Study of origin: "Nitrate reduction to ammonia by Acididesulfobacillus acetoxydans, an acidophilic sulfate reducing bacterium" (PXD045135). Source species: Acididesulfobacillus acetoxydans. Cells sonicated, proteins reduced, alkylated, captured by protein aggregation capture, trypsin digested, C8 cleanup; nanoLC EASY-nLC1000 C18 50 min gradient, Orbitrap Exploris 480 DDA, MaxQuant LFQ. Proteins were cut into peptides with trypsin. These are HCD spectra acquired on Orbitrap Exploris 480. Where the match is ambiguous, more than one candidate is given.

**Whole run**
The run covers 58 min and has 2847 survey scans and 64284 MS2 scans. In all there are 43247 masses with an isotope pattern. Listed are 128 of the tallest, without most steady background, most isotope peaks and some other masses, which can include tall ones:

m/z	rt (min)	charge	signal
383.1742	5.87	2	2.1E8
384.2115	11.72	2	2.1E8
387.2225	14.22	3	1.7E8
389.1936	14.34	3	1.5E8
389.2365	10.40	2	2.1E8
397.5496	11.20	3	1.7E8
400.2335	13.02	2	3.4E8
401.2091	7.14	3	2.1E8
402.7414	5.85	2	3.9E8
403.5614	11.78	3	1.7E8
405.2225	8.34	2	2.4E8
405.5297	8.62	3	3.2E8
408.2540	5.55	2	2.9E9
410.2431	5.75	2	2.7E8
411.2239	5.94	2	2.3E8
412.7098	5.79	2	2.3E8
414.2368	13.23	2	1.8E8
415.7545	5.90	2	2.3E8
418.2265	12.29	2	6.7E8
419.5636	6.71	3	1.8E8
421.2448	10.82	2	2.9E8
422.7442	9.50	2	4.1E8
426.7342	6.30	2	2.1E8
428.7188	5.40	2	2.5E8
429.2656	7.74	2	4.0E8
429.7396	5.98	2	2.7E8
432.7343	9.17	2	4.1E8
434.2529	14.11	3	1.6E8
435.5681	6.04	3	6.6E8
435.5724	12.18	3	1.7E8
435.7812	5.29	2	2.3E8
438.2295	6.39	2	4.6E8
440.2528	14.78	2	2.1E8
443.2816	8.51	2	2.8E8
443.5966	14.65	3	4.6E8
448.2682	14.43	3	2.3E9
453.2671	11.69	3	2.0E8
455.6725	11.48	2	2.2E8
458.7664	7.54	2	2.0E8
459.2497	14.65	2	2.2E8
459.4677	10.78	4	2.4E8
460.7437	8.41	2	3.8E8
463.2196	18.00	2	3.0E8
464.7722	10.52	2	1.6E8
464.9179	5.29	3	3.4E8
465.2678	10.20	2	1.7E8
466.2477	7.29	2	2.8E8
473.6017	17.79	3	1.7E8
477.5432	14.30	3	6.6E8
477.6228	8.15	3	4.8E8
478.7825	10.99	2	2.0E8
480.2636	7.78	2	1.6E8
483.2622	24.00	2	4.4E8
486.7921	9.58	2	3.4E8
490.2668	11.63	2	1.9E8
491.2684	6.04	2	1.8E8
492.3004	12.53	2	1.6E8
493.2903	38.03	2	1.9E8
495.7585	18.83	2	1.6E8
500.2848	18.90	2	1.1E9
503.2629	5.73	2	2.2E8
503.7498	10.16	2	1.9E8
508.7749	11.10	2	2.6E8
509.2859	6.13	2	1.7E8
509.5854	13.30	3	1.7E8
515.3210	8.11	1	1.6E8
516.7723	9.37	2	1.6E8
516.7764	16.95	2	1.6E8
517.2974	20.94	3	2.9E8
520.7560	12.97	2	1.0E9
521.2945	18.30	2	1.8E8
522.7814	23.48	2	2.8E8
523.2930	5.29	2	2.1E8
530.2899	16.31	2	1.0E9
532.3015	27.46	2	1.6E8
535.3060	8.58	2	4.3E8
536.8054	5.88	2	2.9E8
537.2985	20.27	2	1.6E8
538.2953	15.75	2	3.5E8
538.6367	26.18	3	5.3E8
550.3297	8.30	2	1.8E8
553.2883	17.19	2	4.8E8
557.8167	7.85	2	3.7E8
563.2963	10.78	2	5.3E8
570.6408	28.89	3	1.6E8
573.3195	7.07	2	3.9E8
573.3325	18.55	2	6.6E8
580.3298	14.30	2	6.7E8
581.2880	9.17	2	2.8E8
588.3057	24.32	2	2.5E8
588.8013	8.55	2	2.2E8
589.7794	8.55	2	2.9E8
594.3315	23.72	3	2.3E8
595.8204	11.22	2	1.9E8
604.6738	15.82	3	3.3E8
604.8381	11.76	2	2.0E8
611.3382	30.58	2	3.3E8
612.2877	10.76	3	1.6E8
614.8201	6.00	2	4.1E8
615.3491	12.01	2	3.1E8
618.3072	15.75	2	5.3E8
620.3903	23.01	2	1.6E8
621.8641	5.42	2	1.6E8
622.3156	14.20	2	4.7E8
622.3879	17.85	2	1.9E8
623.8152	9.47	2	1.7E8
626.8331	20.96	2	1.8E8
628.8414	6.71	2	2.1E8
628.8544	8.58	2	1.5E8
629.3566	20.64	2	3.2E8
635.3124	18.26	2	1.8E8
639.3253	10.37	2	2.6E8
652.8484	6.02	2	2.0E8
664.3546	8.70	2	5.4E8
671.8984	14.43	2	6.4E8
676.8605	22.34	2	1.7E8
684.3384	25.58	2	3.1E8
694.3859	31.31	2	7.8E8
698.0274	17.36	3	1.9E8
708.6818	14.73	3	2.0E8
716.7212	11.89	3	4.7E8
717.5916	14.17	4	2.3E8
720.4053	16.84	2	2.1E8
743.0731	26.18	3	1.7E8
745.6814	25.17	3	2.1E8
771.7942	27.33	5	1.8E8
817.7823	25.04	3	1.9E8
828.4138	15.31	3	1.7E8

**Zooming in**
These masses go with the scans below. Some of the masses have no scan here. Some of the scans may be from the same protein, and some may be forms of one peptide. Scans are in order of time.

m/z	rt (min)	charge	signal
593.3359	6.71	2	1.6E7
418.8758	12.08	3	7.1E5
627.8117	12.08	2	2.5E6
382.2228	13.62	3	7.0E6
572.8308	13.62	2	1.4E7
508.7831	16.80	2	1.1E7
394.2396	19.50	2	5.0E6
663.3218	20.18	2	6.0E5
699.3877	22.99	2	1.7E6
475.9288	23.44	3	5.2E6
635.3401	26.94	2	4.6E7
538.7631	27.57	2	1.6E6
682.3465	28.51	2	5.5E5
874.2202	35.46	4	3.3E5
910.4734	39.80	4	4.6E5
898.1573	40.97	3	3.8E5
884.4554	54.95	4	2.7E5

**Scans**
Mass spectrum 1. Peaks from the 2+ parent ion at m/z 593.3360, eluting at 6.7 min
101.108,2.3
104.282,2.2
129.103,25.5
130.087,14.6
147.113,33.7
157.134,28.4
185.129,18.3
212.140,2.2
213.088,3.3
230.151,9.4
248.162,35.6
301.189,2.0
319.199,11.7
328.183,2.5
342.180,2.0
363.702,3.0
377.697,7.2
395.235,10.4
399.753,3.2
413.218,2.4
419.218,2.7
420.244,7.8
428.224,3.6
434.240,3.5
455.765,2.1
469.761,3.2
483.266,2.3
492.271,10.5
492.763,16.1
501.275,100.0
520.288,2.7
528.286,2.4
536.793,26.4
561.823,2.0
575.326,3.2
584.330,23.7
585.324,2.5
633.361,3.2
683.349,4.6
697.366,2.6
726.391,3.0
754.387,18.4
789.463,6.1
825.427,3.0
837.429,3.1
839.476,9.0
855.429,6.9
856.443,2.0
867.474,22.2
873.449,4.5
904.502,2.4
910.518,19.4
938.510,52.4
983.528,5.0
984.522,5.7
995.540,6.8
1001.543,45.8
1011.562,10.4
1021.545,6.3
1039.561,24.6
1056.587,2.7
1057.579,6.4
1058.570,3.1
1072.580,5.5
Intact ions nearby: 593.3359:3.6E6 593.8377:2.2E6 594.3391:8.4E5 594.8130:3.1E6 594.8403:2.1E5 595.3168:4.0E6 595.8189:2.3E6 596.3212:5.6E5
Best candidate: LAPDRGSGLATK - 99%
Source protein: CRISPR-associated protein, Cmr3 (DEACI_0432, A0A8S0Y4A1)
Assignments:
101.108,2.3 <Imm-K>
104.282,2.2 <?>
129.103,25.5 <y1-H2O>
130.087,14.6 <y1-NH3>
147.113,33.7 <y1>
157.134,28.4 <a2>
185.129,18.3 <b2>
212.140,2.2 <?>
213.088,3.3 <int(PD)>
230.151,9.4 <y2-H2O>
248.162,35.6 <y2>
301.189,2.0 <y3-H2O>
319.199,11.7 <y3>
328.183,2.5 <?>
342.180,2.0 <?>
363.702,3.0 <?>
377.697,7.2 <b8²⁺>
395.235,10.4 <y8²⁺>
399.753,3.2 <?>
413.218,2.4 <?>
419.218,2.7 <?>
420.244,7.8 <?>
428.224,3.6 <?>
434.240,3.5 <b9²⁺>
455.765,2.1 <?>
469.761,3.2 <b10²⁺>
483.266,2.3 <?>
492.271,10.5 <y10-H2O²⁺>
492.763,16.1 <y10-NH3²⁺>
501.275,100.0 <y10²⁺>
520.288,2.7 <b11²⁺>
528.286,2.4 <y11-NH3²⁺>
536.793,26.4 <y11²⁺>
561.823,2.0 <?>
575.326,3.2 <?>
584.330,23.7 <prec-H2O²⁺>
585.324,2.5 <?>
633.361,3.2 <y7>
683.349,4.6 <?>
697.366,2.6 <b7>
726.391,3.0 <a8>
754.387,18.4 <b8>
789.463,6.1 <y8>
825.427,3.0 <?>
837.429,3.1 <?>
839.476,9.0 <a9>
855.429,6.9 <?>
856.443,2.0 <?>
867.474,22.2 <b9>
873.449,4.5 <?>
904.502,2.4 <?>
910.518,19.4 <a10>
938.510,52.4 <b10>
983.528,5.0 <y10-H2O>
984.522,5.7 <y10-NH3>
995.540,6.8 <?>
1001.543,45.8 <y10>
1011.562,10.4 <a11>
1021.545,6.3 <b11-H2O>
1039.561,24.6 <b11>
1056.587,2.7 <?>
1057.579,6.4 <?>
1058.570,3.1 <?>
1072.580,5.5 <y11>

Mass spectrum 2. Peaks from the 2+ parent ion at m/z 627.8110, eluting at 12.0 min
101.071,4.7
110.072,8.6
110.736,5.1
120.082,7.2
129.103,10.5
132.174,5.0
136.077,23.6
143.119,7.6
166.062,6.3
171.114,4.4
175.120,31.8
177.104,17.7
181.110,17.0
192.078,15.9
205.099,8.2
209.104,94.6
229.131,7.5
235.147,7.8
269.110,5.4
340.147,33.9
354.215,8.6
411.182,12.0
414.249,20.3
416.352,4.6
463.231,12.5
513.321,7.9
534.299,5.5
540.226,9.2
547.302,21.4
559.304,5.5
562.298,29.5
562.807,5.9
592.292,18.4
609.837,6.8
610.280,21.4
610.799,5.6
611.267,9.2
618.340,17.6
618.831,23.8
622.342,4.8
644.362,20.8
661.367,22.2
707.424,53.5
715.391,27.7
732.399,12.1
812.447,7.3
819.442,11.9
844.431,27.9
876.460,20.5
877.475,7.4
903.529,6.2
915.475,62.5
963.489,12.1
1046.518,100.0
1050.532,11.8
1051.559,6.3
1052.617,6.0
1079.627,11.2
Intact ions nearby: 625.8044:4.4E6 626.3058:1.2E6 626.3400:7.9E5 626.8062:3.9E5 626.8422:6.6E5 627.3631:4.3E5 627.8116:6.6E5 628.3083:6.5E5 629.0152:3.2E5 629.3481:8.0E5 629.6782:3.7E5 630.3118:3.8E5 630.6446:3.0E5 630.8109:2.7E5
Best candidate: AHMAEAMVPAAR - 99%
Source protein: acetyl-CoA C-acetyltransferase (DEACI_1776, A0A8S0VWQ8)
Assignments:
101.071,4.7 <?>
110.072,8.6 <Imm-H>
110.736,5.1 <?>
120.082,7.2 <?>
129.103,10.5 <?>
132.174,5.0 <?>
136.077,23.6 <?>
143.119,7.6 <?>
166.062,6.3 <?>
171.114,4.4 <?>
175.120,31.8 <y1>
177.104,17.7 <?>
181.110,17.0 <a2>
192.078,15.9 <?>
205.099,8.2 <?>
209.104,94.6 <b2>
229.131,7.5 <y2-NH3>
235.147,7.8 <?>
269.110,5.4 <int(HM)>
340.147,33.9 <b3>
354.215,8.6 <?>
411.182,12.0 <b4>
414.249,20.3 <y4>
416.352,4.6 <?>
463.231,12.5 <?>
513.321,7.9 <y5>
534.299,5.5 <?>
540.226,9.2 <b5>
547.302,21.4 <?>
559.304,5.5 <?>
562.298,29.5 <?>
562.807,5.9 <?>
592.292,18.4 <y11²⁺>
609.837,6.8 <?>
610.280,21.4 <?>
610.799,5.6 <?>
611.267,9.2 <b6>
618.340,17.6 <?>
618.831,23.8 <?>
622.342,4.8 <?>
644.362,20.8 <y6>
661.367,22.2 <?>
707.424,53.5 <?>
715.391,27.7 <y7>
732.399,12.1 <?>
812.447,7.3 <?>
819.442,11.9 <?>
844.431,27.9 <y8>
876.460,20.5 <?>
877.475,7.4 <?>
903.529,6.2 <?>
915.475,62.5 <y9>
963.489,12.1 <?>
1046.518,100.0 <y10>
1050.532,11.8 <?>
1051.559,6.3 <?>
1052.617,6.0 <?>
1079.627,11.2 <?>

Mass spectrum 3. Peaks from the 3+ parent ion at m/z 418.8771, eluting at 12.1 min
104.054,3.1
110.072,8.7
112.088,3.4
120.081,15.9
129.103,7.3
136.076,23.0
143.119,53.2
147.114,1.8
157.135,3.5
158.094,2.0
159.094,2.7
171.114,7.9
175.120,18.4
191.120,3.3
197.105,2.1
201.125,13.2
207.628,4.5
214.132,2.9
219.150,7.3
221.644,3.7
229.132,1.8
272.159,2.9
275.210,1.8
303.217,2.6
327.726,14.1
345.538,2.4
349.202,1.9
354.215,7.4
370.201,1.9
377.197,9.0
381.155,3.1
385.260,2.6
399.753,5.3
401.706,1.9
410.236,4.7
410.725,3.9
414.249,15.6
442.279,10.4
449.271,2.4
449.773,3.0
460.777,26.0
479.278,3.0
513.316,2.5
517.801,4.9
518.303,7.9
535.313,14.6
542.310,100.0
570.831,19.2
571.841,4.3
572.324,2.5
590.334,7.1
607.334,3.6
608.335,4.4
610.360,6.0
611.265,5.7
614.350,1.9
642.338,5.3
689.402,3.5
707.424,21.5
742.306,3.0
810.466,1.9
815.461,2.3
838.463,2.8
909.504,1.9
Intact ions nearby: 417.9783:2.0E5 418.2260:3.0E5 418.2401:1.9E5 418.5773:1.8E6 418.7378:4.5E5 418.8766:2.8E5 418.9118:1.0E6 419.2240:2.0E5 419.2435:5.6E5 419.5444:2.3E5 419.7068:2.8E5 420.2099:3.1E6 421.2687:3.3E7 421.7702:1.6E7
Same neutral mass as scan 2, at another charge and at about the same time. The peaks in common include scan 2's b6, y1, y4 and y5.
Best candidate: AHMAEAMVPAAR - 90%
Source protein: acetyl-CoA C-acetyltransferase (DEACI_1776, A0A8S0VWQ8)
Assignments:
104.054,3.1 <Imm-M>
110.072,8.7 <Imm-H>
112.088,3.4 <Imm-R-NH3>
120.081,15.9 <?>
129.103,7.3 <?>
136.076,23.0 <?>
143.119,53.2 <?>
147.114,1.8 <?>
157.135,3.5 <?>
158.094,2.0 <y1-NH3>
159.094,2.7 <?>
171.114,7.9 <?>
175.120,18.4 <y1>
191.120,3.3 <?>
197.105,2.1 <?>
201.125,13.2 <?>
207.628,4.5 <y4²⁺>
214.132,2.9 <?>
219.150,7.3 <?>
221.644,3.7 <?>
229.132,1.8 <y2-NH3>
272.159,2.9 <?>
275.210,1.8 <?>
303.217,2.6 <?>
327.726,14.1 <?>
345.538,2.4 <?>
349.202,1.9 <?>
354.215,7.4 <?>
370.201,1.9 <?>
377.197,9.0 <?>
381.155,3.1 <?>
385.260,2.6 <?>
399.753,5.3 <?>
401.706,1.9 <?>
410.236,4.7 <?>
410.725,3.9 <?>
414.249,15.6 <y4>
442.279,10.4 <?>
449.271,2.4 <?>
449.773,3.0 <?>
460.777,26.0 <?>
479.278,3.0 <?>
513.316,2.5 <y5>
517.801,4.9 <?>
518.303,7.9 <?>
535.313,14.6 <?>
542.310,100.0 <?>
570.831,19.2 <?>
571.841,4.3 <?>
572.324,2.5 <?>
590.334,7.1 <?>
607.334,3.6 <?>
608.335,4.4 <?>
610.360,6.0 <?>
611.265,5.7 <b6>
614.350,1.9 <?>
642.338,5.3 <?>
689.402,3.5 <?>
707.424,21.5 <?>
742.306,3.0 <b7>
810.466,1.9 <?>
815.461,2.3 <?>
838.463,2.8 <?>
909.504,1.9 <?>

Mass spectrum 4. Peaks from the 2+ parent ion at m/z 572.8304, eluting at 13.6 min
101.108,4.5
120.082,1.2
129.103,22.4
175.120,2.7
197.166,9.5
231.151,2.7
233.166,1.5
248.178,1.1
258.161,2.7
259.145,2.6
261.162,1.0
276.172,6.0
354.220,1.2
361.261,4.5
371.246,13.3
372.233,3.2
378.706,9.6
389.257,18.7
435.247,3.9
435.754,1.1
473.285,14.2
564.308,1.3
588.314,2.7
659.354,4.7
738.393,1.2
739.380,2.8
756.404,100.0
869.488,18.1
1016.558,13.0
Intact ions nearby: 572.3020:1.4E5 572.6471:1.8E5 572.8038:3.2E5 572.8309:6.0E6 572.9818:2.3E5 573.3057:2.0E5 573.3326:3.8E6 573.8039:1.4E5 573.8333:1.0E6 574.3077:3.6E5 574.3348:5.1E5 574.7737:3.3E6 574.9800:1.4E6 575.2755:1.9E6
Best candidate: KFIPADGGIAR - 99%
Source protein: CO-methylating acetyl-CoA synthase (DEACI_1304, A0A8S0WGF2)
Assignments:
101.108,4.5 <a1>
120.082,1.2 <Imm-F>
129.103,22.4 <?>
175.120,2.7 <y1>
197.166,9.5 <?>
231.151,2.7 <?>
233.166,1.5 <int(FI-CO)>
248.178,1.1 <a2>
258.161,2.7 <b2-H2O>
259.145,2.6 <b2-NH3>
261.162,1.0 <int(FI)>
276.172,6.0 <b2>
354.220,1.2 <?>
361.261,4.5 <a3>
371.246,13.3 <b3-H2O>
372.233,3.2 <b3-NH3>
378.706,9.6 <y8²⁺>
389.257,18.7 <b3>
435.247,3.9 <y9²⁺>
435.754,1.1 <?>
473.285,14.2 <y5>
564.308,1.3 <?>
588.314,2.7 <y6>
659.354,4.7 <y7>
738.393,1.2 <y8-H2O>
739.380,2.8 <y8-NH3>
756.404,100.0 <y8>
869.488,18.1 <y9>
1016.558,13.0 <y10>

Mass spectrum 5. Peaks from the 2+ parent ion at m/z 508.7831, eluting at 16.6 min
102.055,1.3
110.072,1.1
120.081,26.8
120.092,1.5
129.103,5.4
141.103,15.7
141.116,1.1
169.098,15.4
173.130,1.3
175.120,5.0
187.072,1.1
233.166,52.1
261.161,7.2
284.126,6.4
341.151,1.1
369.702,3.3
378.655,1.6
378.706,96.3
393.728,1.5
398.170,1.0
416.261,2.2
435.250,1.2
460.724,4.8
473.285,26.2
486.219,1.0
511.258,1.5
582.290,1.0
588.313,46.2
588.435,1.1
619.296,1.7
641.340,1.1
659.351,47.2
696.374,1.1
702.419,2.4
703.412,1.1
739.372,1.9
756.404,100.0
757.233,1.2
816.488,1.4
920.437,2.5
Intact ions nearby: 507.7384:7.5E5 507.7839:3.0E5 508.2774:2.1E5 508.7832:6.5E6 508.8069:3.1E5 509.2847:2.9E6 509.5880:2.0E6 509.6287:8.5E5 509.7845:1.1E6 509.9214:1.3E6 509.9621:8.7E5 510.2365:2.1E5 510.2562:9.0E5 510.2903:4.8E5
Against scan 4, the neutral mass is about 128.09 Da lighter. The peaks in common include scan 4's y1, y5, y6, y7, y8, y8²⁺ and y9²⁺. Shifted by that mass: that scan's b3 to 261.161 (b2 here).
Best candidate: FIPADGGIAR - 99%
Source protein: CO-methylating acetyl-CoA synthase (DEACI_1304, A0A8S0WGF2)
Assignments:
102.055,1.3 <?>
110.072,1.1 <?>
120.081,26.8 <Imm-F>
120.092,1.5 <?>
129.103,5.4 <?>
141.103,15.7 <int(PA-CO)>
141.116,1.1 <?>
169.098,15.4 <int(PA)>
173.130,1.3 <?>
175.120,5.0 <y1>
187.072,1.1 <int(AD)>
233.166,52.1 <a2>
261.161,7.2 <b2>
284.126,6.4 <int(PAD)>
341.151,1.1 <?>
369.702,3.3 <y8-H2O²⁺>
378.655,1.6 <?>
378.706,96.3 <y8²⁺>
393.728,1.5 <?>
398.170,1.0 <int(PADGG)>
416.261,2.2 <y4>
435.250,1.2 <y9²⁺>
460.724,4.8 <?>
473.285,26.2 <y5>
486.219,1.0 <?>
511.258,1.5 <int(PADGGI)>
582.290,1.0 <?>
588.313,46.2 <y6>
588.435,1.1 <?>
619.296,1.7 <?>
641.340,1.1 <y7-H2O>
659.351,47.2 <y7>
696.374,1.1 <?>
702.419,2.4 <?>
703.412,1.1 <?>
739.372,1.9 <y8-NH3>
756.404,100.0 <y8>
757.233,1.2 <?>
816.488,1.4 <?>
920.437,2.5 <?>

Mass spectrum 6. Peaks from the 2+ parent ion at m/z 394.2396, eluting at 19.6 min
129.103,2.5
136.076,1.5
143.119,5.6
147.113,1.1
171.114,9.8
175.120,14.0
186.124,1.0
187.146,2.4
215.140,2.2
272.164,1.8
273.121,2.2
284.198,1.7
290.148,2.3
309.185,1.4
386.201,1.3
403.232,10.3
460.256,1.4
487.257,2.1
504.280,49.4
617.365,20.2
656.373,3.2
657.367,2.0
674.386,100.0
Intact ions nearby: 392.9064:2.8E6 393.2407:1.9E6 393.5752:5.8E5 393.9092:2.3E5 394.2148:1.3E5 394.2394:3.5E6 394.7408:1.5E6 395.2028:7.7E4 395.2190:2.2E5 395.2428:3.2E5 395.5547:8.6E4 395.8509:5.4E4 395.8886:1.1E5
Best candidate: IGITLDR - 98%
Source protein: CRISPR-associated protein, Cmr3 (DEACI_0432, A0A8S0Y4A1)
Assignments:
129.103,2.5 <?>
136.076,1.5 <?>
143.119,5.6 <a2>
147.113,1.1 <?>
171.114,9.8 <b2>
175.120,14.0 <y1>
186.124,1.0 <?>
187.146,2.4 <int(IT-CO)>
215.140,2.2 <int(IT)>
272.164,1.8 <int(GIT)>
273.121,2.2 <y2-NH3>
284.198,1.7 <b3>
290.148,2.3 <y2>
309.185,1.4 <y5²⁺>
386.201,1.3 <?>
403.232,10.3 <y3>
460.256,1.4 <?>
487.257,2.1 <y4-NH3>
504.280,49.4 <y4>
617.365,20.2 <y5>
656.373,3.2 <y6-H2O>
657.367,2.0 <?>
674.386,100.0 <y6>

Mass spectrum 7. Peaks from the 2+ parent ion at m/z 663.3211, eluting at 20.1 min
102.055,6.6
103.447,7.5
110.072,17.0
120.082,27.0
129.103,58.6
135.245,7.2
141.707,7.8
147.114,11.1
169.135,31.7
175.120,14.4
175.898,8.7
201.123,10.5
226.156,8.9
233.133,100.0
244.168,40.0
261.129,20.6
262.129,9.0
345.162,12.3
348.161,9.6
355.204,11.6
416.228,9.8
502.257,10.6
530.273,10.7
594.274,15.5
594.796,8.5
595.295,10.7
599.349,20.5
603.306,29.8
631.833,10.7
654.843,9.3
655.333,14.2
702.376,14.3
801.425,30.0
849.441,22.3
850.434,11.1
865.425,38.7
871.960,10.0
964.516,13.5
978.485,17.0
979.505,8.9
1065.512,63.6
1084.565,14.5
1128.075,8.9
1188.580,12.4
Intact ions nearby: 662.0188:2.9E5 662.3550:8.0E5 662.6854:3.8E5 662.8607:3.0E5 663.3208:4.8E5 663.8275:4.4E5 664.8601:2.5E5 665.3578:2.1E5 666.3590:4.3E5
Best candidate: M(ox)ISEFVTEEPK - 99%
Source protein: CRISPR-associated protein, Cmr3 (DEACI_0432, A0A8S0Y4A1)
Assignments:
102.055,6.6 <Imm-E>
103.447,7.5 <?>
110.072,17.0 <?>
120.082,27.0 <Imm-F>
129.103,58.6 <y1-H2O>
135.245,7.2 <?>
141.707,7.8 <?>
147.114,11.1 <y1>
169.135,31.7 <?>
175.120,14.4 <?>
175.898,8.7 <?>
201.123,10.5 <int(IS)>
226.156,8.9 <y2-H2O>
233.133,100.0 <a2>
244.168,40.0 <y2>
261.129,20.6 <b2>
262.129,9.0 <?>
345.162,12.3 <?>
348.161,9.6 <b3>
355.204,11.6 <y3-H2O>
416.228,9.8 <?>
502.257,10.6 <y4>
530.273,10.7 <?>
594.274,15.5 <?>
594.796,8.5 <?>
595.295,10.7 <?>
599.349,20.5 <?>
603.306,29.8 <y5>
631.833,10.7 <?>
654.843,9.3 <?>
655.333,14.2 <?>
702.376,14.3 <y6>
801.425,30.0 <?>
849.441,22.3 <y7>
850.434,11.1 <?>
865.425,38.7 <?>
871.960,10.0 <?>
964.516,13.5 <?>
978.485,17.0 <y8>
979.505,8.9 <?>
1065.512,63.6 <y9>
1084.565,14.5 <?>
1128.075,8.9 <?>
1188.580,12.4 <?>

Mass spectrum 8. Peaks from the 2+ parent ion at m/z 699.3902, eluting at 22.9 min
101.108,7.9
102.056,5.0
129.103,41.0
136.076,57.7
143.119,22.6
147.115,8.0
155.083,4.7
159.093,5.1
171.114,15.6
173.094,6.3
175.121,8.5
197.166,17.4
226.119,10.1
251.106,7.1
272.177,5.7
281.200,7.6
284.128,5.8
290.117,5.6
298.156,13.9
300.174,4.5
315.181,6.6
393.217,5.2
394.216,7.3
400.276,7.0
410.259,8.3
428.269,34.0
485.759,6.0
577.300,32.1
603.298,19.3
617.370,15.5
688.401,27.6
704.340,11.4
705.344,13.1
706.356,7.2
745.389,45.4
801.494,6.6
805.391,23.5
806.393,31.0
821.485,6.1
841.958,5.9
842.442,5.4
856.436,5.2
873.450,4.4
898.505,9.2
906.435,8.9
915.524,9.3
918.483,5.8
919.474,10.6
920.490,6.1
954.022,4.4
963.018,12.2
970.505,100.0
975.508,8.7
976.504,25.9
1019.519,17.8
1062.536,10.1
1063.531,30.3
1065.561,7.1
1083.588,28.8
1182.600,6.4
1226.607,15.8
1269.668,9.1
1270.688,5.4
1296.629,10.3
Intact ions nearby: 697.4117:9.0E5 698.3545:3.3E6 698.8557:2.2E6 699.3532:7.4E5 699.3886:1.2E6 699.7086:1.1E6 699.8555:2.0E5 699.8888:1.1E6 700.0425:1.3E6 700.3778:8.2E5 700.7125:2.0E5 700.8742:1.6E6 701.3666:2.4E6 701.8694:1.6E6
Best candidate: KWLPQPAPFGEK - 99%
Source protein: CRISPR-associated protein, Cmr3 (DEACI_0432, A0A8S0Y4A1)
Assignments:
101.108,7.9 <a1>
102.056,5.0 <Imm-E>
129.103,41.0 <y1-H2O>
136.076,57.7 <?>
143.119,22.6 <?>
147.115,8.0 <y1>
155.083,4.7 <?>
159.093,5.1 <Imm-W>
171.114,15.6 <?>
173.094,6.3 <?>
175.121,8.5 <?>
197.166,17.4 <?>
226.119,10.1 <?>
251.106,7.1 <?>
272.177,5.7 <?>
281.200,7.6 <?>
284.128,5.8 <?>
290.117,5.6 <?>
298.156,13.9 <b2-NH3>
300.174,4.5 <?>
315.181,6.6 <b2>
393.217,5.2 <?>
394.216,7.3 <?>
400.276,7.0 <a3>
410.259,8.3 <b3-H2O>
428.269,34.0 <b3>
485.759,6.0 <y9²⁺>
577.300,32.1 <y5>
603.298,19.3 <?>
617.370,15.5 <?>
688.401,27.6 <?>
704.340,11.4 <?>
705.344,13.1 <?>
706.356,7.2 <?>
745.389,45.4 <y7>
801.494,6.6 <?>
805.391,23.5 <?>
806.393,31.0 <?>
821.485,6.1 <?>
841.958,5.9 <?>
842.442,5.4 <?>
856.436,5.2 <y8-NH3>
873.450,4.4 <y8>
898.505,9.2 <?>
906.435,8.9 <?>
915.524,9.3 <?>
918.483,5.8 <?>
919.474,10.6 <?>
920.490,6.1 <?>
954.022,4.4 <?>
963.018,12.2 <?>
970.505,100.0 <y9>
975.508,8.7 <?>
976.504,25.9 <?>
1019.519,17.8 <?>
1062.536,10.1 <?>
1063.531,30.3 <?>
1065.561,7.1 <?>
1083.588,28.8 <y10>
1182.600,6.4 <?>
1226.607,15.8 <?>
1269.668,9.1 <y11>
1270.688,5.4 <?>
1296.629,10.3 <?>
Looks chimeric with: AVYSGLTTPEMAR, 2+, precursor 698.35. Ions: b2 171.114, y1 175.121, y5 603.298, y6 704.340, y7 805.391, y10 1062.536

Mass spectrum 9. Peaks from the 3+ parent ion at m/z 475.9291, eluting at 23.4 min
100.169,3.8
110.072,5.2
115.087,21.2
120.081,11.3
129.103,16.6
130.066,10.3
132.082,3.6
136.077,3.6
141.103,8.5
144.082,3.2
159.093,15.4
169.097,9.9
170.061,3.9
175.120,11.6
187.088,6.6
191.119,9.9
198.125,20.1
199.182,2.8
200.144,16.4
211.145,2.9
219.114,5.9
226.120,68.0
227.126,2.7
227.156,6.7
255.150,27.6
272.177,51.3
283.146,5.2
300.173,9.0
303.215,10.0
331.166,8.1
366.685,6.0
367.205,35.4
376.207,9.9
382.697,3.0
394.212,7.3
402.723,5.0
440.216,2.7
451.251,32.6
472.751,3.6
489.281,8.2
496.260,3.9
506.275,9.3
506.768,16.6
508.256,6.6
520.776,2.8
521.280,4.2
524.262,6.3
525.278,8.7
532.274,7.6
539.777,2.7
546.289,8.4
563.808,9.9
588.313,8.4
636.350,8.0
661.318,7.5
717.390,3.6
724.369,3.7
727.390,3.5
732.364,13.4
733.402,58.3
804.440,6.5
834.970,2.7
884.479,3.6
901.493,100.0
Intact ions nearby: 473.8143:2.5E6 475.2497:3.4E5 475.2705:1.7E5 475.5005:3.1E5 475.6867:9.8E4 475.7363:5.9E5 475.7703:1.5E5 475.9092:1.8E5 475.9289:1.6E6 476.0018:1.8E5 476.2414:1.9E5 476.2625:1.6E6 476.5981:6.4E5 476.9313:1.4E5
Best candidate: WLPQPAPFGEKR - 99%
Source protein: CRISPR-associated protein, Cmr3 (DEACI_0432, A0A8S0Y4A1)
Assignments:
100.169,3.8 <?>
110.072,5.2 <?>
115.087,21.2 <?>
120.081,11.3 <Imm-F>
129.103,16.6 <?>
130.066,10.3 <?>
132.082,3.6 <?>
136.077,3.6 <?>
141.103,8.5 <int(PA-CO)>
144.082,3.2 <?>
159.093,15.4 <Imm-W>
169.097,9.9 <int(PA)>
170.061,3.9 <?>
175.120,11.6 <y1>
187.088,6.6 <?>
191.119,9.9 <?>
198.125,20.1 <int(PQ-CO)>
199.182,2.8 <?>
200.144,16.4 <?>
211.145,2.9 <int(LP)>
219.114,5.9 <?>
226.120,68.0 <int(PQ)>
227.126,2.7 <?>
227.156,6.7 <?>
255.150,27.6 <?>
272.177,51.3 <a2>
283.146,5.2 <?>
300.173,9.0 <b2>
303.215,10.0 <y2>
331.166,8.1 <?>
366.685,6.0 <?>
367.205,35.4 <y6²⁺>
376.207,9.9 <y10³⁺>
382.697,3.0 <?>
394.212,7.3 <y7-NH3²⁺>
402.723,5.0 <y7²⁺>
440.216,2.7 <?>
451.251,32.6 <y8²⁺>
472.751,3.6 <?>
489.281,8.2 <y4>
496.260,3.9 <?>
506.275,9.3 <y9-H2O²⁺>
506.768,16.6 <y9-NH3²⁺>
508.256,6.6 <b4-NH3>
520.776,2.8 <?>
521.280,4.2 <?>
524.262,6.3 <?>
525.278,8.7 <?>
532.274,7.6 <?>
539.777,2.7 <?>
546.289,8.4 <?>
563.808,9.9 <y10²⁺>
588.313,8.4 <?>
636.350,8.0 <y5>
661.318,7.5 <?>
717.390,3.6 <?>
724.369,3.7 <?>
727.390,3.5 <?>
732.364,13.4 <?>
733.402,58.3 <y6>
804.440,6.5 <y7>
834.970,2.7 <?>
884.479,3.6 <?>
901.493,100.0 <y8>

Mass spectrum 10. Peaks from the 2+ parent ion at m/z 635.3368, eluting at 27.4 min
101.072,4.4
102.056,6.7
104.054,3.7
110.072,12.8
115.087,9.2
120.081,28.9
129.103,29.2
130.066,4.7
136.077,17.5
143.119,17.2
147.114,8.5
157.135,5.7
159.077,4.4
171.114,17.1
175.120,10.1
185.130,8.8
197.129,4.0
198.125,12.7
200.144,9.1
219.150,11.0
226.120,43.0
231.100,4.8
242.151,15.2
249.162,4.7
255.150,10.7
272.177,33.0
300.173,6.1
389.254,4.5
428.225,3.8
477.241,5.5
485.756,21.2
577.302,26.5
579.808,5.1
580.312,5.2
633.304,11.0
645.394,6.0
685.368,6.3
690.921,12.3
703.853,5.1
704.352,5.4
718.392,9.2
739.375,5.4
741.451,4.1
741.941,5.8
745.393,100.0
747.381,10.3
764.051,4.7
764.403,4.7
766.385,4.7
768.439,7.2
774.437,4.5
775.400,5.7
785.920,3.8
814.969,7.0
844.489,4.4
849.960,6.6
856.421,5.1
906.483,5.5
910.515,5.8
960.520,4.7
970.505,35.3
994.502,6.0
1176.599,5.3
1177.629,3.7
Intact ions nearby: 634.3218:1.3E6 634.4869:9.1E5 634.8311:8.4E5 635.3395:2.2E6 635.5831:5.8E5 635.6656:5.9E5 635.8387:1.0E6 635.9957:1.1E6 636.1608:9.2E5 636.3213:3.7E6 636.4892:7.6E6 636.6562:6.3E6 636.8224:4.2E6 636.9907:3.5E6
Relative to scan 8, the neutral mass is about 128.11 Da lighter. The peaks in common include that scan's y1, y5, y7, y9 and y9²⁺.
Best candidate: WLPQPAPFGEK - 99%
Source protein: CRISPR-associated protein, Cmr3 (DEACI_0432, A0A8S0Y4A1)
Assignments:
101.072,4.4 <Imm-Q>
102.056,6.7 <Imm-E>
104.054,3.7 <?>
110.072,12.8 <?>
115.087,9.2 <?>
120.081,28.9 <Imm-F>
129.103,29.2 <y1-H2O>
130.066,4.7 <?>
136.077,17.5 <?>
143.119,17.2 <?>
147.114,8.5 <y1>
157.135,5.7 <?>
159.077,4.4 <?>
171.114,17.1 <?>
175.120,10.1 <?>
185.130,8.8 <?>
197.129,4.0 <?>
198.125,12.7 <?>
200.144,9.1 <?>
219.150,11.0 <?>
226.120,43.0 <?>
231.100,4.8 <?>
242.151,15.2 <?>
249.162,4.7 <?>
255.150,10.7 <?>
272.177,33.0 <a2>
300.173,6.1 <b2>
389.254,4.5 <?>
428.225,3.8 <y8-H2O²⁺>
477.241,5.5 <y9-NH3²⁺>
485.756,21.2 <y9²⁺>
577.302,26.5 <y5>
579.808,5.1 <?>
580.312,5.2 <?>
633.304,11.0 <?>
645.394,6.0 <?>
685.368,6.3 <?>
690.921,12.3 <?>
703.853,5.1 <?>
704.352,5.4 <?>
718.392,9.2 <?>
739.375,5.4 <?>
741.451,4.1 <?>
741.941,5.8 <?>
745.393,100.0 <y7>
747.381,10.3 <?>
764.051,4.7 <?>
764.403,4.7 <?>
766.385,4.7 <?>
768.439,7.2 <?>
774.437,4.5 <?>
775.400,5.7 <?>
785.920,3.8 <?>
814.969,7.0 <?>
844.489,4.4 <?>
849.960,6.6 <?>
856.421,5.1 <y8-NH3>
906.483,5.5 <?>
910.515,5.8 <?>
960.520,4.7 <?>
970.505,35.3 <y9>
994.502,6.0 <?>
1176.599,5.3 <?>
1177.629,3.7 <?>

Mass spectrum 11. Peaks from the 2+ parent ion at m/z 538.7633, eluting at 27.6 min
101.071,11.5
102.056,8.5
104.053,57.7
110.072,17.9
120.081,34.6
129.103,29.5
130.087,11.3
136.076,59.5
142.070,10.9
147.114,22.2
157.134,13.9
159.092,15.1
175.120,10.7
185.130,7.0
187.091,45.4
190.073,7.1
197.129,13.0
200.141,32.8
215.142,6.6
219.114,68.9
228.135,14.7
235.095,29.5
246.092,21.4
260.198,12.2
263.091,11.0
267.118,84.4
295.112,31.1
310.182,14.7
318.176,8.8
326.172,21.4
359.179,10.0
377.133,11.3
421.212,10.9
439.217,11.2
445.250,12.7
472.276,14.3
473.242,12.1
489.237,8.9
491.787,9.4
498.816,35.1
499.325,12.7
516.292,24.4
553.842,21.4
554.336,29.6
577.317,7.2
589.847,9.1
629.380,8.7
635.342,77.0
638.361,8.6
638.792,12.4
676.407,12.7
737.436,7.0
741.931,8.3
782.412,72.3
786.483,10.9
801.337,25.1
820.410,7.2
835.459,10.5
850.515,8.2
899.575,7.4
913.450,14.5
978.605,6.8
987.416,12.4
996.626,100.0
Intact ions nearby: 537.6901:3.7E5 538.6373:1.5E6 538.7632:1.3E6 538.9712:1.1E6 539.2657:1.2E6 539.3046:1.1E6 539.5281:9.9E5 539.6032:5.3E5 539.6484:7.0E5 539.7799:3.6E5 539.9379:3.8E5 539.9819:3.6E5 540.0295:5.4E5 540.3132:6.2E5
Best candidate: YMFPVEYK - 99%
Source protein: acetyl-CoA C-acetyltransferase (DEACI_1776, A0A8S0VWQ8)
Assignments:
101.071,11.5 <?>
102.056,8.5 <Imm-E>
104.053,57.7 <Imm-M>
110.072,17.9 <?>
120.081,34.6 <Imm-F>
129.103,29.5 <y1-H2O>
130.087,11.3 <y1-NH3>
136.076,59.5 <Imm-Y>
142.070,10.9 <?>
147.114,22.2 <y1>
157.134,13.9 <?>
159.092,15.1 <?>
175.120,10.7 <?>
185.130,7.0 <?>
187.091,45.4 <?>
190.073,7.1 <?>
197.129,13.0 <?>
200.141,32.8 <?>
215.142,6.6 <?>
219.114,68.9 <?>
228.135,14.7 <?>
235.095,29.5 <?>
246.092,21.4 <?>
260.198,12.2 <?>
263.091,11.0 <?>
267.118,84.4 <a2>
295.112,31.1 <b2>
310.182,14.7 <y2>
318.176,8.8 <y5²⁺>
326.172,21.4 <int(PVE)>
359.179,10.0 <?>
377.133,11.3 <?>
421.212,10.9 <y3-H2O>
439.217,11.2 <y3>
445.250,12.7 <?>
472.276,14.3 <?>
473.242,12.1 <int(FPVE)>
489.237,8.9 <int(PVEY)>
491.787,9.4 <?>
498.816,35.1 <?>
499.325,12.7 <?>
516.292,24.4 <?>
553.842,21.4 <?>
554.336,29.6 <?>
577.317,7.2 <?>
589.847,9.1 <?>
629.380,8.7 <?>
635.342,77.0 <y5>
638.361,8.6 <?>
638.792,12.4 <?>
676.407,12.7 <?>
737.436,7.0 <?>
741.931,8.3 <?>
782.412,72.3 <y6>
786.483,10.9 <?>
801.337,25.1 <?>
820.410,7.2 <?>
835.459,10.5 <?>
850.515,8.2 <?>
899.575,7.4 <?>
913.450,14.5 <y7>
978.605,6.8 <?>
987.416,12.4 <?>
996.626,100.0 <?>

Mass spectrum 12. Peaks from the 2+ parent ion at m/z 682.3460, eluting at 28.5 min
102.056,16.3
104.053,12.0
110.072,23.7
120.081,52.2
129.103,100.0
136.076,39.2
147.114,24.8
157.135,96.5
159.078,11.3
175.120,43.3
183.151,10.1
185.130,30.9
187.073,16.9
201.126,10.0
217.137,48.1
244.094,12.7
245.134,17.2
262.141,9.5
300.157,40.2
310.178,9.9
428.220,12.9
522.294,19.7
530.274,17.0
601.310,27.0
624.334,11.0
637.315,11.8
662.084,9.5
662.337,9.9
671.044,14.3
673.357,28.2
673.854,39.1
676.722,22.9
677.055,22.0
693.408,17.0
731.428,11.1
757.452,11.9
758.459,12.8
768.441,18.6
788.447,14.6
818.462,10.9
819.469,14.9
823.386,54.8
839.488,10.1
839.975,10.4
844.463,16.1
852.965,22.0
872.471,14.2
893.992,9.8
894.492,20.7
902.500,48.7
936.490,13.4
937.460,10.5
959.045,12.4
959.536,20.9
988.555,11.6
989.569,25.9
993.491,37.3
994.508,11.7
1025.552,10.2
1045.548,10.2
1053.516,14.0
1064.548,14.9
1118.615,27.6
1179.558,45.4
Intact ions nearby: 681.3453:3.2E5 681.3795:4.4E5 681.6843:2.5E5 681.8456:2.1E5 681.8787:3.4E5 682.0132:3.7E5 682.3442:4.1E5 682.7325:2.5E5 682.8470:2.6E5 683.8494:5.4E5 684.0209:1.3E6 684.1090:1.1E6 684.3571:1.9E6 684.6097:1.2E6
Best candidate: AIDAGLGEDFIDK - 99%
Source protein: CO-methylating acetyl-CoA synthase (DEACI_1304, A0A8S0WGF2)
Assignments:
102.056,16.3 <Imm-E>
104.053,12.0 <?>
110.072,23.7 <?>
120.081,52.2 <Imm-F>
129.103,100.0 <y1-H2O>
136.076,39.2 <?>
147.114,24.8 <y1>
157.135,96.5 <a2>
159.078,11.3 <?>
175.120,43.3 <?>
183.151,10.1 <?>
185.130,30.9 <b2>
187.073,16.9 <?>
201.126,10.0 <?>
217.137,48.1 <?>
244.094,12.7 <int(DAG)>
245.134,17.2 <?>
262.141,9.5 <y2>
300.157,40.2 <b3>
310.178,9.9 <?>
428.220,12.9 <b5>
522.294,19.7 <y4>
530.274,17.0 <?>
601.310,27.0 <?>
624.334,11.0 <?>
637.315,11.8 <y5>
662.084,9.5 <?>
662.337,9.9 <?>
671.044,14.3 <?>
673.357,28.2 <?>
673.854,39.1 <?>
676.722,22.9 <?>
677.055,22.0 <?>
693.408,17.0 <?>
731.428,11.1 <?>
757.452,11.9 <?>
758.459,12.8 <?>
768.441,18.6 <?>
788.447,14.6 <?>
818.462,10.9 <?>
819.469,14.9 <?>
823.386,54.8 <y7>
839.488,10.1 <?>
839.975,10.4 <?>
844.463,16.1 <?>
852.965,22.0 <?>
872.471,14.2 <?>
893.992,9.8 <?>
894.492,20.7 <?>
902.500,48.7 <?>
936.490,13.4 <?>
937.460,10.5 <?>
959.045,12.4 <?>
959.536,20.9 <?>
988.555,11.6 <?>
989.569,25.9 <?>
993.491,37.3 <y9>
994.508,11.7 <?>
1025.552,10.2 <?>
1045.548,10.2 <?>
1053.516,14.0 <?>
1064.548,14.9 <?>
1118.615,27.6 <?>
1179.558,45.4 <y11>

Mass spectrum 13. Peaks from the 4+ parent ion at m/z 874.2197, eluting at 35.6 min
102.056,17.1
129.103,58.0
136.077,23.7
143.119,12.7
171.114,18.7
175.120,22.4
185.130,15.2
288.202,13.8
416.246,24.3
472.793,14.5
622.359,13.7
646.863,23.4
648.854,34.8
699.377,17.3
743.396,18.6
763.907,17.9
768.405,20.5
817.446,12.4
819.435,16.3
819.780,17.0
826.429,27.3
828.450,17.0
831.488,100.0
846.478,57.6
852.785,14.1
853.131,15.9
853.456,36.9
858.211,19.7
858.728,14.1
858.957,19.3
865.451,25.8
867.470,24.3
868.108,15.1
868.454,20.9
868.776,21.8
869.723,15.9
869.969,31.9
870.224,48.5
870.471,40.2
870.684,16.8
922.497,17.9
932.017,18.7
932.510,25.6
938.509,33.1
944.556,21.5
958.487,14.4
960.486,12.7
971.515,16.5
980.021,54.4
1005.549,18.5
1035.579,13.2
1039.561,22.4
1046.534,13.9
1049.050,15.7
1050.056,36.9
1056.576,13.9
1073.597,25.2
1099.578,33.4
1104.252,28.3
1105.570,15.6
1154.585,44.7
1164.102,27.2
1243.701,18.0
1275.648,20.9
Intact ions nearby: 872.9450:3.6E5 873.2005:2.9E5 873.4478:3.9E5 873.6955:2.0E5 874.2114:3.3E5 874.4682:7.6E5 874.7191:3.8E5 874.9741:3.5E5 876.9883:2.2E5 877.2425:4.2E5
Compared with scan 1, the neutral mass is about 2308.19 Da heavier. Shared peaks include scan 1's b2, b9, b10 and b11.
Best candidate: LAPDRGSGLATKETSFLVDYEGLELPNKGFIR - 99%
Source protein: CRISPR-associated protein, Cmr3 (DEACI_0432, A0A8S0Y4A1)
Assignments:
102.056,17.1 <Imm-E>
129.103,58.0 <?>
136.077,23.7 <Imm-Y>
143.119,12.7 <int(GL-CO)>
171.114,18.7 <int(GL)>
175.120,22.4 <y1>
185.130,15.2 <b2>
288.202,13.8 <y2>
416.246,24.3 <y7²⁺>
472.793,14.5 <y8²⁺>
622.359,13.7 <y11²⁺>
646.863,23.4 <?>
648.854,34.8 <b13²⁺>
699.377,17.3 <b14²⁺>
743.396,18.6 <?>
763.907,17.9 <?>
768.405,20.5 <y13²⁺>
817.446,12.4 <?>
819.435,16.3 <?>
819.780,17.0 <?>
826.429,27.3 <?>
828.450,17.0 <?>
831.488,100.0 <y7>
846.478,57.6 <?>
852.785,14.1 <y22³⁺>
853.131,15.9 <?>
853.456,36.9 <?>
858.211,19.7 <?>
858.728,14.1 <?>
858.957,19.3 <?>
865.451,25.8 <?>
867.470,24.3 <b9>
868.108,15.1 <?>
868.454,20.9 <?>
868.776,21.8 <?>
869.723,15.9 <prec-H2O⁴⁺>
869.969,31.9 <prec-NH3⁴⁺>
870.224,48.5 <prec-NH3⁴⁺+i>
870.471,40.2 <prec-NH3⁴⁺+2i>
870.684,16.8 <?>
922.497,17.9 <b18²⁺>
932.017,18.7 <y16²⁺>
932.510,25.6 <?>
938.509,33.1 <b10>
944.556,21.5 <y8>
958.487,14.4 <?>
960.486,12.7 <?>
971.515,16.5 <b19-NH3²⁺>
980.021,54.4 <b19²⁺>
1005.549,18.5 <y17²⁺>
1035.579,13.2 <?>
1039.561,22.4 <b11>
1046.534,13.9 <?>
1049.050,15.7 <y18²⁺>
1050.056,36.9 <?>
1056.576,13.9 <y9-NH3>
1073.597,25.2 <y9>
1099.578,33.4 <y19²⁺>
1104.252,28.3 <?>
1105.570,15.6 <?>
1154.585,44.7 <b22²⁺>
1164.102,27.2 <y20²⁺>
1243.701,18.0 <y11>
1275.648,20.9 <b24²⁺>

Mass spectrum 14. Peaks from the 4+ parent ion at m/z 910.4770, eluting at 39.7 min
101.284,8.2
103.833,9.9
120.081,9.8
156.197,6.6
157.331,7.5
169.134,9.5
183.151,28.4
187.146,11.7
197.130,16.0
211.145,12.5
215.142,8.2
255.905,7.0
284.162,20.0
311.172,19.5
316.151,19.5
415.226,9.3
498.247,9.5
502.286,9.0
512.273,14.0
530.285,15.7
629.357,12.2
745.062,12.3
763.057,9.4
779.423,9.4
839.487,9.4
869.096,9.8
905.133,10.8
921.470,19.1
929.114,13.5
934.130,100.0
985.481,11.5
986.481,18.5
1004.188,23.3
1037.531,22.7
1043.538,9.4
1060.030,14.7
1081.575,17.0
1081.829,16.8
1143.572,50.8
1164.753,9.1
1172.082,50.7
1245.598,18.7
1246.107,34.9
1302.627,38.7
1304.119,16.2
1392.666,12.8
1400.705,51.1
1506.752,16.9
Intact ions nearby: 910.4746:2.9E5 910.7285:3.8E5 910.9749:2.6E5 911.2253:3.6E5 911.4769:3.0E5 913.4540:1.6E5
Best candidate: LTSVEVPIPVNFGPAFEGETIRKGDTYVEFGGGR - 90%
Source protein: CO-methylating acetyl-CoA synthase (DEACI_1304, A0A8S0WGF2)
Assignments:
101.284,8.2 <?>
103.833,9.9 <?>
120.081,9.8 <Imm-F>
156.197,6.6 <?>
157.331,7.5 <?>
169.134,9.5 <?>
183.151,28.4 <int(PI-CO)>
187.146,11.7 <a2>
197.130,16.0 <b2-H2O>
211.145,12.5 <int(PI)>
215.142,8.2 <b2>
255.905,7.0 <?>
284.162,20.0 <b3-H2O>
311.172,19.5 <int(PVN)>
316.151,19.5 <int(SVE)>
415.226,9.3 <?>
498.247,9.5 <?>
502.286,9.0 <?>
512.273,14.0 <b5-H2O>
530.285,15.7 <b5>
629.357,12.2 <b6>
745.062,12.3 <?>
763.057,9.4 <?>
779.423,9.4 <?>
839.487,9.4 <b8>
869.096,9.8 <?>
905.133,10.8 <?>
921.470,19.1 <y17²⁺>
929.114,13.5 <?>
934.130,100.0 <y26³⁺>
985.481,11.5 <y9>
986.481,18.5 <?>
1004.188,23.3 <y28³⁺>
1037.531,22.7 <?>
1043.538,9.4 <?>
1060.030,14.7 <?>
1081.575,17.0 <?>
1081.829,16.8 <?>
1143.572,50.8 <y21²⁺>
1164.753,9.1 <?>
1172.082,50.7 <y22²⁺>
1245.598,18.7 <y23²⁺>
1246.107,34.9 <y23²⁺+i>
1302.627,38.7 <y24²⁺>
1304.119,16.2 <?>
1392.666,12.8 <?>
1400.705,51.1 <y26²⁺>
1506.752,16.9 <?>

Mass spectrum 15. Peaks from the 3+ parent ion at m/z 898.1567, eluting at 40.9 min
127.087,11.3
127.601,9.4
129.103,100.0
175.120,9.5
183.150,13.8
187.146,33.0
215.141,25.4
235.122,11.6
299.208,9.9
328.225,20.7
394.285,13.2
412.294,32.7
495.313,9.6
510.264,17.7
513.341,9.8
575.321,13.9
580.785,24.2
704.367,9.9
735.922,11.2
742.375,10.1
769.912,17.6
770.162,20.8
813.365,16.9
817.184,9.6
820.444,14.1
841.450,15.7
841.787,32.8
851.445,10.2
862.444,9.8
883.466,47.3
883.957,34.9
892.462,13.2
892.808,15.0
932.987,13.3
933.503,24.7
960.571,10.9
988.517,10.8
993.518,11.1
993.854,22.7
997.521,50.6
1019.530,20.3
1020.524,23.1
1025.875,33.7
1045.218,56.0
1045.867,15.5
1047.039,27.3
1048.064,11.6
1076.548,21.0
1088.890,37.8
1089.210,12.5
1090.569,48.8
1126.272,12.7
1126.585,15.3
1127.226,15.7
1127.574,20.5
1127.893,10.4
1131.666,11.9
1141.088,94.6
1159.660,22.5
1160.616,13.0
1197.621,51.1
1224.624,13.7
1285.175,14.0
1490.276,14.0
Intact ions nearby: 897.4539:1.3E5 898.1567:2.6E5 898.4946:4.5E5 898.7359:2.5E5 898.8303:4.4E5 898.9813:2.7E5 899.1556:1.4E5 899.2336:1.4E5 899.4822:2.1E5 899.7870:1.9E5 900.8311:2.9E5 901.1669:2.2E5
Best candidate: GIKLTSVEVPIPVNFGPAFEGETIR, carrying a sodium ion in place of a proton (+21.982 Da) at an undetermined site - 40%; else something unlisted - 60%
Source protein: CO-methylating acetyl-CoA synthase (DEACI_1304, A0A8S0WGF2), if the peptide is right
Assignments:
127.087,11.3 <?>
127.601,9.4 <?>
129.103,100.0 <?>
175.120,9.5 <y1>
183.150,13.8 <?>
187.146,33.0 <?>
215.141,25.4 <?>
235.122,11.6 <?>
299.208,9.9 <b3>
328.225,20.7 <?>
394.285,13.2 <b4-H2O>
412.294,32.7 <b4>
495.313,9.6 <?>
510.264,17.7 <y9²⁺>
513.341,9.8 <b5>
575.321,13.9 <y5>
580.785,24.2 <?>
704.367,9.9 <y6>
735.922,11.2 <?>
742.375,10.1 <?>
769.912,17.6 <?>
770.162,20.8 <?>
813.365,16.9 <?>
817.184,9.6 <?>
820.444,14.1 <?>
841.450,15.7 <y23³⁺>
841.787,32.8 <y23³⁺+i>
851.445,10.2 <y7>
862.444,9.8 <?>
883.466,47.3 <?>
883.957,34.9 <?>
892.462,13.2 <prec-NH3³⁺>
892.808,15.0 <?>
932.987,13.3 <?>
933.503,24.7 <?>
960.571,10.9 <?>
988.517,10.8 <y18-H2O²⁺>
993.518,11.1 <?>
993.854,22.7 <?>
997.521,50.6 <y18²⁺>
1019.530,20.3 <y9>
1020.524,23.1 <?>
1025.875,33.7 <?>
1045.218,56.0 <?>
1045.867,15.5 <?>
1047.039,27.3 <y19²⁺>
1048.064,11.6 <?>
1076.548,21.0 <y10>
1088.890,37.8 <?>
1089.210,12.5 <?>
1090.569,48.8 <y20²⁺>
1126.272,12.7 <?>
1126.585,15.3 <?>
1127.226,15.7 <?>
1127.574,20.5 <?>
1127.893,10.4 <?>
1131.666,11.9 <?>
1141.088,94.6 <y21²⁺>
1159.660,22.5 <b11>
1160.616,13.0 <?>
1197.621,51.1 <y22²⁺>
1224.624,13.7 <?>
1285.175,14.0 <?>
1490.276,14.0 <?>

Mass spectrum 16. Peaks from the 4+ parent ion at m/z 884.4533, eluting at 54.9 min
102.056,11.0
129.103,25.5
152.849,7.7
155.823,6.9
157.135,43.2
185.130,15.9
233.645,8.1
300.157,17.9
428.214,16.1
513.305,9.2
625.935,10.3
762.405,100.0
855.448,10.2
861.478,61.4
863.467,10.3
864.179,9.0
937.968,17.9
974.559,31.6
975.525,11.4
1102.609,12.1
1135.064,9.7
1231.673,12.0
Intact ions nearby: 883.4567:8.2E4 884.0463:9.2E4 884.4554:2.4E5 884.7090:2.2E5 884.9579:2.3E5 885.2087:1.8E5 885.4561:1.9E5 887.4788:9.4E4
Against scan 12, the neutral mass is about 2171.11 Da heavier. Recurring here: scan 12's b2, b3 and b5.
Best candidate: AIDAGLGEDFIDKIADETVGTTAEQIVPFLEEK - 90%
Source protein: CO-methylating acetyl-CoA synthase (DEACI_1304, A0A8S0WGF2)
Assignments:
102.056,11.0 <Imm-E>
129.103,25.5 <y1-H2O>
152.849,7.7 <?>
155.823,6.9 <?>
157.135,43.2 <a2>
185.130,15.9 <b2>
233.645,8.1 <?>
300.157,17.9 <b3>
428.214,16.1 <b5>
513.305,9.2 <?>
625.935,10.3 <?>
762.405,100.0 <y6>
855.448,10.2 <?>
861.478,61.4 <y7>
863.467,10.3 <?>
864.179,9.0 <?>
937.968,17.9 <b18²⁺>
974.559,31.6 <y8>
975.525,11.4 <?>
1102.609,12.1 <y9>
1135.064,9.7 <?>
1231.673,12.0 <y10>

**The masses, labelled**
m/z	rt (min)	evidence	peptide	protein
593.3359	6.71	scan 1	LAPDRGSGLATK	CRISPR-associated protein, Cmr3 (A0A8S0Y4A1)
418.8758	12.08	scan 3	AHMAEAMVPAAR	acetyl-CoA C-acetyltransferase (A0A8S0VWQ8)
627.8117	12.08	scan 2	AHMAEAMVPAAR	acetyl-CoA C-acetyltransferase (A0A8S0VWQ8)
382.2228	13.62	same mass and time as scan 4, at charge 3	KFIPADGGIAR	CO-methylating acetyl-CoA synthase (A0A8S0WGF2)
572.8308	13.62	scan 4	KFIPADGGIAR	CO-methylating acetyl-CoA synthase (A0A8S0WGF2)
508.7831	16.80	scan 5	FIPADGGIAR	CO-methylating acetyl-CoA synthase (A0A8S0WGF2)
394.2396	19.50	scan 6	IGITLDR	CRISPR-associated protein, Cmr3 (A0A8S0Y4A1)
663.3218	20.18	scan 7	M(ox)ISEFVTEEPK	CRISPR-associated protein, Cmr3 (A0A8S0Y4A1)
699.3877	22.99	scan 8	KWLPQPAPFGEK	CRISPR-associated protein, Cmr3 (A0A8S0Y4A1)
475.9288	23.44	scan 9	WLPQPAPFGEKR	CRISPR-associated protein, Cmr3 (A0A8S0Y4A1)
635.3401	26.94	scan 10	WLPQPAPFGEK	CRISPR-associated protein, Cmr3 (A0A8S0Y4A1)
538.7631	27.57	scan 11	YMFPVEYK	acetyl-CoA C-acetyltransferase (A0A8S0VWQ8)
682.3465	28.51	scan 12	AIDAGLGEDFIDK	CO-methylating acetyl-CoA synthase (A0A8S0WGF2)
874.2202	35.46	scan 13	LAPDRGSGLATKETSFLVDYEGLELPNKGFIR	CRISPR-associated protein, Cmr3 (A0A8S0Y4A1)
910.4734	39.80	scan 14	LTSVEVPIPVNFGPAFEGETIRKGDTYVEFGGGR	CO-methylating acetyl-CoA synthase (A0A8S0WGF2)
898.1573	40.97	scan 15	GIKLTSVEVPIPVNFGPAFEGETIR, carrying a sodium ion in place of a proton (+21.982 Da) at an undetermined site (only a guess)	CO-methylating acetyl-CoA synthase (A0A8S0WGF2), if the peptide is right
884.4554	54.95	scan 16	AIDAGLGEDFIDKIADETVGTTAEQIVPFLEEK	CO-methylating acetyl-CoA synthase (A0A8S0WGF2)

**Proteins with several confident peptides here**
- Scans 1, 6, 7, 8, 9, 10 and 13: 7 peptides of CRISPR-associated protein, Cmr3 (DEACI_0432, A0A8S0Y4A1). These scans cover residues 156-173, 191-222 and 238-250 of its 361 residues.
- Scans 2, 3 and 11: 2 peptides of acetyl-CoA C-acetyltransferase (DEACI_1776, A0A8S0VWQ8). These scans cover residues 202-209 and 291-302 of its 397 residues.
- Scans 4, 5, 12, 14 and 16: 5 peptides of CO-methylating acetyl-CoA synthase (DEACI_1304, A0A8S0WGF2). These scans cover residues 310-343, 653-663 and 683-715 of its 726 residues. Scan 15 may belong here too.